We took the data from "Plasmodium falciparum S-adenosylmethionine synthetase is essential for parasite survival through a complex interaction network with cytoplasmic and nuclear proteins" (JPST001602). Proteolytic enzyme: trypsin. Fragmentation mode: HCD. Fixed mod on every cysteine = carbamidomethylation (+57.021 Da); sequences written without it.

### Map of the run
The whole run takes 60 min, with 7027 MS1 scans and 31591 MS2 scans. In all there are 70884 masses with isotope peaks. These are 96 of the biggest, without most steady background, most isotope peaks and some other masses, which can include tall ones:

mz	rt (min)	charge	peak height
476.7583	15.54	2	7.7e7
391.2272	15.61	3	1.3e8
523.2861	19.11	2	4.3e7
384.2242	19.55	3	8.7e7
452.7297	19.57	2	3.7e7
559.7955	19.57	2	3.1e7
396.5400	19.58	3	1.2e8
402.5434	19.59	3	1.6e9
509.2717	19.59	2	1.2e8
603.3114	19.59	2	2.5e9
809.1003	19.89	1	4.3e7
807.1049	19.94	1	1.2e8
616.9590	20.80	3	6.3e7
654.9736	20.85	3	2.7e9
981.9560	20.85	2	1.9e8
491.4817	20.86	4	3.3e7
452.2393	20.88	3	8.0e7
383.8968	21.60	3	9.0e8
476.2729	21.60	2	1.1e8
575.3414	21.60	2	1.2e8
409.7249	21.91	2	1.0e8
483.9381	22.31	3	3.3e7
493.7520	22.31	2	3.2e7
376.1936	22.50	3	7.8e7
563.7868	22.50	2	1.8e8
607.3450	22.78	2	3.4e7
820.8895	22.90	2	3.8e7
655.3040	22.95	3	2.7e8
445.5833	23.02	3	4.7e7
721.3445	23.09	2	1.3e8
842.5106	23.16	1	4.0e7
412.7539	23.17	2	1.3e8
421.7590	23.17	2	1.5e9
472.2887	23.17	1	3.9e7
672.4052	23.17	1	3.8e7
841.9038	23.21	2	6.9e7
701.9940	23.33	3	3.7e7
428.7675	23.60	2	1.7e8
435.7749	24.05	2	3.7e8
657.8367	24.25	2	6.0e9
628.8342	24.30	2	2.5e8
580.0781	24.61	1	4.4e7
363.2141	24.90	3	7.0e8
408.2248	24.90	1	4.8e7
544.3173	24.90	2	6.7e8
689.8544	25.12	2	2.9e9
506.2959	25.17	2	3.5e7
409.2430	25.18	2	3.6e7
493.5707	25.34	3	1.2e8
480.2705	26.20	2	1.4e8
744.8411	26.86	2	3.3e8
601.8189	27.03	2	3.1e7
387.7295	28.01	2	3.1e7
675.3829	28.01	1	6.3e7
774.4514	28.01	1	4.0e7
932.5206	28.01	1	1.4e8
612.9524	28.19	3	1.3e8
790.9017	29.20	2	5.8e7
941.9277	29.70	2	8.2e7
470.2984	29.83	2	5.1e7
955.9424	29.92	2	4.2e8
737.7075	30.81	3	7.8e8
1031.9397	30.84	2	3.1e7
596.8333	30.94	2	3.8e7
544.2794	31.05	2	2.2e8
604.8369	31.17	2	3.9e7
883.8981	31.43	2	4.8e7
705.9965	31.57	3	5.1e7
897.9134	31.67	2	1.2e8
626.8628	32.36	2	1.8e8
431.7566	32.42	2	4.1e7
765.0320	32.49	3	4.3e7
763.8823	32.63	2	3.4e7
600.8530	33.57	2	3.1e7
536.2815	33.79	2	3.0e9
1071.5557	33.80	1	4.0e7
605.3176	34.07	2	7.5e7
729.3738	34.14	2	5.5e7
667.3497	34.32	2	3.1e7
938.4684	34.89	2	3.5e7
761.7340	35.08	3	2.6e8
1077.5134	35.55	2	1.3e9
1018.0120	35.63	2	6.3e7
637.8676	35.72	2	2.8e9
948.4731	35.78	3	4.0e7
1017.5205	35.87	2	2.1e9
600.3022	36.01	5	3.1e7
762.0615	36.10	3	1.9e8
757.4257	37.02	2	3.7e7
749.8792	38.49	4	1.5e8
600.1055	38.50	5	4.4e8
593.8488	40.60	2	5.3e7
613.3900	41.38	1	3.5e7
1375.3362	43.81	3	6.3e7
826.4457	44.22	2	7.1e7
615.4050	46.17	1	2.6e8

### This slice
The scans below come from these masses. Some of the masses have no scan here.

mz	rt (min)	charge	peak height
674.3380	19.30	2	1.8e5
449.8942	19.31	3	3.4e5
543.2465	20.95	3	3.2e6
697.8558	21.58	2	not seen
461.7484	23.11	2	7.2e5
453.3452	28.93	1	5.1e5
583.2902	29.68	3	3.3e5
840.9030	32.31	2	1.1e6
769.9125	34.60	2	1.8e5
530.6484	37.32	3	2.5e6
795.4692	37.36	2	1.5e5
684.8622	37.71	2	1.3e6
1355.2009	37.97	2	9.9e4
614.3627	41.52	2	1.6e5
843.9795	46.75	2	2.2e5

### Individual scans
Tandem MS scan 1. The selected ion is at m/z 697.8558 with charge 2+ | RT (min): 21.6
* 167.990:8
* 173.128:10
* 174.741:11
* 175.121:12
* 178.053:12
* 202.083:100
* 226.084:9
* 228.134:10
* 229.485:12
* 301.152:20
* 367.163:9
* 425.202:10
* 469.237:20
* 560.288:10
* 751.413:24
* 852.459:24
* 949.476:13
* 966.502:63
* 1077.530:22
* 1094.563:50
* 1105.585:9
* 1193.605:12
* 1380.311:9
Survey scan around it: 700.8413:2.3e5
Ranked matches:
1. SNVQNTSNYVLR (near certain)
Ions assigned:
175.121 → y1
202.083 → b2
228.134 → VQ internal
301.152 → b3
751.413 → y6
852.459 → y7
949.476 → y8-NH3
966.502 → y8
1077.530 → y9-NH3
1094.563 → y9

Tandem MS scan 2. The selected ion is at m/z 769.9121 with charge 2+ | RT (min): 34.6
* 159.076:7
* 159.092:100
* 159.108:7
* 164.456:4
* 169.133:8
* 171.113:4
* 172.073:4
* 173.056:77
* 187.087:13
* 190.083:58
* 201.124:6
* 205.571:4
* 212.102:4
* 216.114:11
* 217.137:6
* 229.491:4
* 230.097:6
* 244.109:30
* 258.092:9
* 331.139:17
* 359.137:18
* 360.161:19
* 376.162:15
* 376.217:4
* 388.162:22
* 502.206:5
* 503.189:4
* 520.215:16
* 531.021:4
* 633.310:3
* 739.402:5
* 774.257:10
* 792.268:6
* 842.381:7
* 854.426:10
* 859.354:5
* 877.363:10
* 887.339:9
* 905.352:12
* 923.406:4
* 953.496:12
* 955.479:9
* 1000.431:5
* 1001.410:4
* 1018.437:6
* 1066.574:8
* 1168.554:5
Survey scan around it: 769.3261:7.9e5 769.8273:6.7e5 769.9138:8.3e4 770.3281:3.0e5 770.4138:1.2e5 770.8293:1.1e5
Ranked matches:
1. LMDIIVN[Deamidated]SLYTQK (likely)
Ions assigned:
217.137 → a2
360.161 → b3
376.217 → y3
739.402 → y6
854.426 → y7
953.496 → y8
1066.574 → y9

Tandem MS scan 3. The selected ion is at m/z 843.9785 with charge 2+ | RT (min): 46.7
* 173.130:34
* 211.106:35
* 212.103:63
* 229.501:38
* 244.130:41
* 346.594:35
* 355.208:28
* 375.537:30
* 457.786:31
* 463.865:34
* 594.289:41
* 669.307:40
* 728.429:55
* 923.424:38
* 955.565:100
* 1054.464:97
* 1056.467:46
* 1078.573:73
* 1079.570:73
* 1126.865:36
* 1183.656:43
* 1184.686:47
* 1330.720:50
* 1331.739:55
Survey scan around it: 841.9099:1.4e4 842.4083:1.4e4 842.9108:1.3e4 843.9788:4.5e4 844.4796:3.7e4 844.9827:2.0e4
Ranked matches:
1. GVSLFDIINPEIITR (very likely)
Ions assigned:
244.130 → b3
728.429 → y6
955.565 → y8
1183.656 → y10
1330.720 → y11

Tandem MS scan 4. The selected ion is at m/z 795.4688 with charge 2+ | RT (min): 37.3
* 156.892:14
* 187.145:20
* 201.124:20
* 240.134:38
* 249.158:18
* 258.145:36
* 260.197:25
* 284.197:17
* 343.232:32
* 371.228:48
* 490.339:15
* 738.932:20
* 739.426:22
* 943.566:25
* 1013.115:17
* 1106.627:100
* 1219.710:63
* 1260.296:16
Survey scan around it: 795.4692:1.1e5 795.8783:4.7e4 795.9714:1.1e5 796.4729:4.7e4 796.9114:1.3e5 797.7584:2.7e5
Ranked matches:
1. ISGLIYEEIRGVLK (near certain)
Ions assigned:
201.124 → b2
240.134 → b3-H2O
258.145 → b3
260.197 → y2
284.197 → GLI internal
343.232 → a4
371.228 → b4
738.932 → y13^2+
943.566 → y8
1106.627 → y9
1219.710 → y10

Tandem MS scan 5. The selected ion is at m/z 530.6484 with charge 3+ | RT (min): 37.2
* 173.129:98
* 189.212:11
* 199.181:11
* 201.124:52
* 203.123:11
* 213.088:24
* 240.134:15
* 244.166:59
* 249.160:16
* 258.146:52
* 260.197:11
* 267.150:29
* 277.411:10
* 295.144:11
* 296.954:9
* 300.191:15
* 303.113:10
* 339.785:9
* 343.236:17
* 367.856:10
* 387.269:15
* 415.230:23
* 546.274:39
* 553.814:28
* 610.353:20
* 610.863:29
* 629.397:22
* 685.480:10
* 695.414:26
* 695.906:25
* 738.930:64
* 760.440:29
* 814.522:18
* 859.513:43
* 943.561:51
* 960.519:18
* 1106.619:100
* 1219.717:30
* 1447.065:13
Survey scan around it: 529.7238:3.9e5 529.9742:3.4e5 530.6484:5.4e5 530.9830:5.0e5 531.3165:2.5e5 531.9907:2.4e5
The same neutral mass as scan 4, at another charge and at about the same time. Shared peaks include scan 4's b2, b3, y2, y8, y9, y10 and y13^2+.
Ranked matches:
1. ISGLIYEEIRGVLK (near certain)
Ions assigned:
173.129 → a2
201.124 → b2
240.134 → b3-H2O
258.146 → b3
260.197 → y2
343.236 → y6^2+
553.814 → y9^2+
610.353 → y10^2+
685.480 → y6
695.414 → y12^2+
738.930 → y13^2+
814.522 → y7
943.561 → y8
1106.619 → y9
1219.717 → y10

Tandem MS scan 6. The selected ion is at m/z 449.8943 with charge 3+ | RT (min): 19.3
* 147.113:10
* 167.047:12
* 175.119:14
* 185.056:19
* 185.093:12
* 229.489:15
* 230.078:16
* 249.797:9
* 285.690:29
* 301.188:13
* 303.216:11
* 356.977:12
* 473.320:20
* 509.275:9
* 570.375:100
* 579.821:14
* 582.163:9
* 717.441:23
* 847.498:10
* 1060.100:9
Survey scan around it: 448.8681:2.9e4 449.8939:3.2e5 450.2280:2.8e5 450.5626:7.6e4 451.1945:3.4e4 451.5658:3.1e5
Ranked matches:
1. DNTGNEFPAVKR (near certain)
Ions assigned:
175.119 → y1
230.078 → b2
285.690 → y5^2+
303.216 → y2
473.320 → y4
509.275 → y9^2+
570.375 → y5
717.441 → y6

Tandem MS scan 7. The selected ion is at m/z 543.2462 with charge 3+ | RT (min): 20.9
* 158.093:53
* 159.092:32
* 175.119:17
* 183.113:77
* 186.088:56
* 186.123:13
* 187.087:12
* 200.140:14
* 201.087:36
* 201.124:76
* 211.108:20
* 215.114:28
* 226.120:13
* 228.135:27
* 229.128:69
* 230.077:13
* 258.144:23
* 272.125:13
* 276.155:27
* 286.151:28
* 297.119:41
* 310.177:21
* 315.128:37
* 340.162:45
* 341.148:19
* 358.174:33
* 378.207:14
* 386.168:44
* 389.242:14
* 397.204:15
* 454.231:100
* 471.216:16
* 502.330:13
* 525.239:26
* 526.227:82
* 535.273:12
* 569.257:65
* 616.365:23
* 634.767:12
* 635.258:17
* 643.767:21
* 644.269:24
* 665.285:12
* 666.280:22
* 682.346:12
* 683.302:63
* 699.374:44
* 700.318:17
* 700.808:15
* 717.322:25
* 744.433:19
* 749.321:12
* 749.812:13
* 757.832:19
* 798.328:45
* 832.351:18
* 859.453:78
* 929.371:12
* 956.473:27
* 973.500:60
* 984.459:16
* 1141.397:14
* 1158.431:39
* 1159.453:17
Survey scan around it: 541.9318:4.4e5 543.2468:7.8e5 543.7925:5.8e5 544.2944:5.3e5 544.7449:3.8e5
Ranked matches:
1. LDLKDNMDNN[Deamidated]GSYK (near certain)
Ions assigned:
201.124 → a2
211.108 → b2-H2O
310.177 → y2
358.174 → KDN internal
397.204 → y3
454.231 → y4
569.257 → y5
634.767 → y11-H2O^2+
635.258 → y11-NH3^2+
643.767 → y11^2+
644.269 → y11^2+ isotope
665.285 → y6-H2O
666.280 → y6-NH3
682.346 → b6-NH3
683.302 → y6
699.374 → b6
700.318 → y12^2+
749.321 → y13-NH3^2+
757.832 → y13^2+
798.328 → y7
929.371 → y8
1141.397 → y10-NH3
1158.431 → y10

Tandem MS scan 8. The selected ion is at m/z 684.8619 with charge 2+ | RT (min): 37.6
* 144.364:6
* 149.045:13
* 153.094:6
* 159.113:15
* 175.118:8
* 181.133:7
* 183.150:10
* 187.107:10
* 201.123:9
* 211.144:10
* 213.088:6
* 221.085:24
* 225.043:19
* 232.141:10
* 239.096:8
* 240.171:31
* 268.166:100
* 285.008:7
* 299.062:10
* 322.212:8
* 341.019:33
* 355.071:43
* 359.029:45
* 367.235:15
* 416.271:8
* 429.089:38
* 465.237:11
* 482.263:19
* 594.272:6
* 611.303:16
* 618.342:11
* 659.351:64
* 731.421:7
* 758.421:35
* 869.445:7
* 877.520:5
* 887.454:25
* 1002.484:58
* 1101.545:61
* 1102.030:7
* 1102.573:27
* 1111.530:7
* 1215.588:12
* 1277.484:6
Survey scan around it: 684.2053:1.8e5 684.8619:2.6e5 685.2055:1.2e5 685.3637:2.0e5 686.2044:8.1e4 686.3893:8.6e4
Ranked matches: unknown

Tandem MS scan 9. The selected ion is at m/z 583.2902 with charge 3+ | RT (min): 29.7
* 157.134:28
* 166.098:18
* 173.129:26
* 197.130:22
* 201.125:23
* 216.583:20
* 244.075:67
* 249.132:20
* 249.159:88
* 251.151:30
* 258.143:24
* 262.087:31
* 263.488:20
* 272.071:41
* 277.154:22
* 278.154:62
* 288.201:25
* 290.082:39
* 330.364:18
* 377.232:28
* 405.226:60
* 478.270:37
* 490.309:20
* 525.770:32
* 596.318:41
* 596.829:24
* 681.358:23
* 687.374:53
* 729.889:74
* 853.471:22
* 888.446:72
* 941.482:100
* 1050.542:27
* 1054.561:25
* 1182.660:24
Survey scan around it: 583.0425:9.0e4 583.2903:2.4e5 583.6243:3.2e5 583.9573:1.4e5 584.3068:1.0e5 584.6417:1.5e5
Ranked matches:
1. ECPGLHITAYQSIMK (near certain)
Ions assigned:
262.087 → a2
272.071 → b2-H2O
278.154 → y2
290.082 → b2
405.226 → PGLH internal
478.270 → y4
596.318 → y10^2+
681.358 → y12^2+
729.889 → y13^2+
941.482 → y8
1054.561 → y9

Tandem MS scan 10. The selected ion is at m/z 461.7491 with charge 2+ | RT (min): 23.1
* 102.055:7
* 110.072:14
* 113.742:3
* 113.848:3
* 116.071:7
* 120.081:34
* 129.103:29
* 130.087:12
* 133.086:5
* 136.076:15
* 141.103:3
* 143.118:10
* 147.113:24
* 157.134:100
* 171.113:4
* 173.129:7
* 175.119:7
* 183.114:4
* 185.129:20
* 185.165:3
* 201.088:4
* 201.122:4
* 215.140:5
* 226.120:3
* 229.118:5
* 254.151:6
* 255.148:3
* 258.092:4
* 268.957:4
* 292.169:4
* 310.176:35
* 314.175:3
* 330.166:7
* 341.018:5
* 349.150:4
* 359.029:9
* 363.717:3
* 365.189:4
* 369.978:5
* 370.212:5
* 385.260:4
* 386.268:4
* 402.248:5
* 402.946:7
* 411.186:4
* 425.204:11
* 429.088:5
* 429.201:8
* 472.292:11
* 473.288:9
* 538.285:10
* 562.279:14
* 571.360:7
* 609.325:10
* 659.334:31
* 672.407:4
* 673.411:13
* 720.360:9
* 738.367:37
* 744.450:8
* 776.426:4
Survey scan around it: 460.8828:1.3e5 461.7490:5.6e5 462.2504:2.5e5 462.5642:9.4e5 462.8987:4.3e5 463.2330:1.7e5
Ranked matches:
1. AIEALDYK (near certain)
Ions assigned:
102.055 → immonium E
129.103 → y1-H2O
130.087 → y1-NH3
136.076 → immonium Y
147.113 → y1
157.134 → a2
185.129 → b2
201.088 → EA internal
201.122 → LD-CO internal
229.118 → LD internal
310.176 → y2
314.175 → b3
425.204 → y3
429.201 → EALD internal
538.285 → y4
609.325 → y5
720.360 → y6-H2O
738.367 → y6

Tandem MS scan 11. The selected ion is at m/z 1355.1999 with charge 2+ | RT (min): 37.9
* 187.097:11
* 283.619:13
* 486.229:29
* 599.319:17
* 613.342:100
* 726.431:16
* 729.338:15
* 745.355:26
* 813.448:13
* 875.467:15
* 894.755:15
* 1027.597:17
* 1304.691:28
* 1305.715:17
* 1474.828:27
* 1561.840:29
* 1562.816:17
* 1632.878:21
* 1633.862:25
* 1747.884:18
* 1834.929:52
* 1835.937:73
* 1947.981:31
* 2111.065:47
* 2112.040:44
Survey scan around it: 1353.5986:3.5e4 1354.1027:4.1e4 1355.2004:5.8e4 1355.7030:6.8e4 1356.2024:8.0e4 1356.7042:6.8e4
Ranked matches:
1. INTGNVYISDASGLNYTLSLPNNIR (near certain)
Ions assigned:
599.319 → b6
613.342 → y5
726.431 → y6
745.355 → b7-NH3
813.448 → y7
875.467 → b8
1027.597 → y9
1304.691 → y11
1474.828 → y13
1561.840 → y14
1632.878 → y15
1747.884 → y16
1834.929 → y17
1835.937 → y17 isotope
1947.981 → y18
2111.065 → y19

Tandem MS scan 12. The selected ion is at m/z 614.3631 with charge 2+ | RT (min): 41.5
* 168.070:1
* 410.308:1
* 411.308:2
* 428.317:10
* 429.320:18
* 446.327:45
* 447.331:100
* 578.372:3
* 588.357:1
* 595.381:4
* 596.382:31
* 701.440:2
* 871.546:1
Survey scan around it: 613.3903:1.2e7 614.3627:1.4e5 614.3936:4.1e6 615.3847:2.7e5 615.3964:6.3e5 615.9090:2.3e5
Ranked matches: no peptide assigned

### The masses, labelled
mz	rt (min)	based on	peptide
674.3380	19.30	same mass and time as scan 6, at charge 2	DNTGNEFPAVKR
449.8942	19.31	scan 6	DNTGNEFPAVKR
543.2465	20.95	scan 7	LDLKDNMDNN[Deamidated]GSYK
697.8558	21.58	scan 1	SNVQNTSNYVLR
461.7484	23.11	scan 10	AIEALDYK
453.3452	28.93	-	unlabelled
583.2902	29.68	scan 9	ECPGLHITAYQSIMK
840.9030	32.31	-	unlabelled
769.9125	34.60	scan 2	LMDIIVN[Deamidated]SLYTQK (uncertain)
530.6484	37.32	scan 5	ISGLIYEEIRGVLK
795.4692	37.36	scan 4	ISGLIYEEIRGVLK
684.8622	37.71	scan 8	unlabelled
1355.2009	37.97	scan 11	INTGNVYISDASGLNYTLSLPNNIR
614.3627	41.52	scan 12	unlabelled
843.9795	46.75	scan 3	GVSLFDIINPEIITR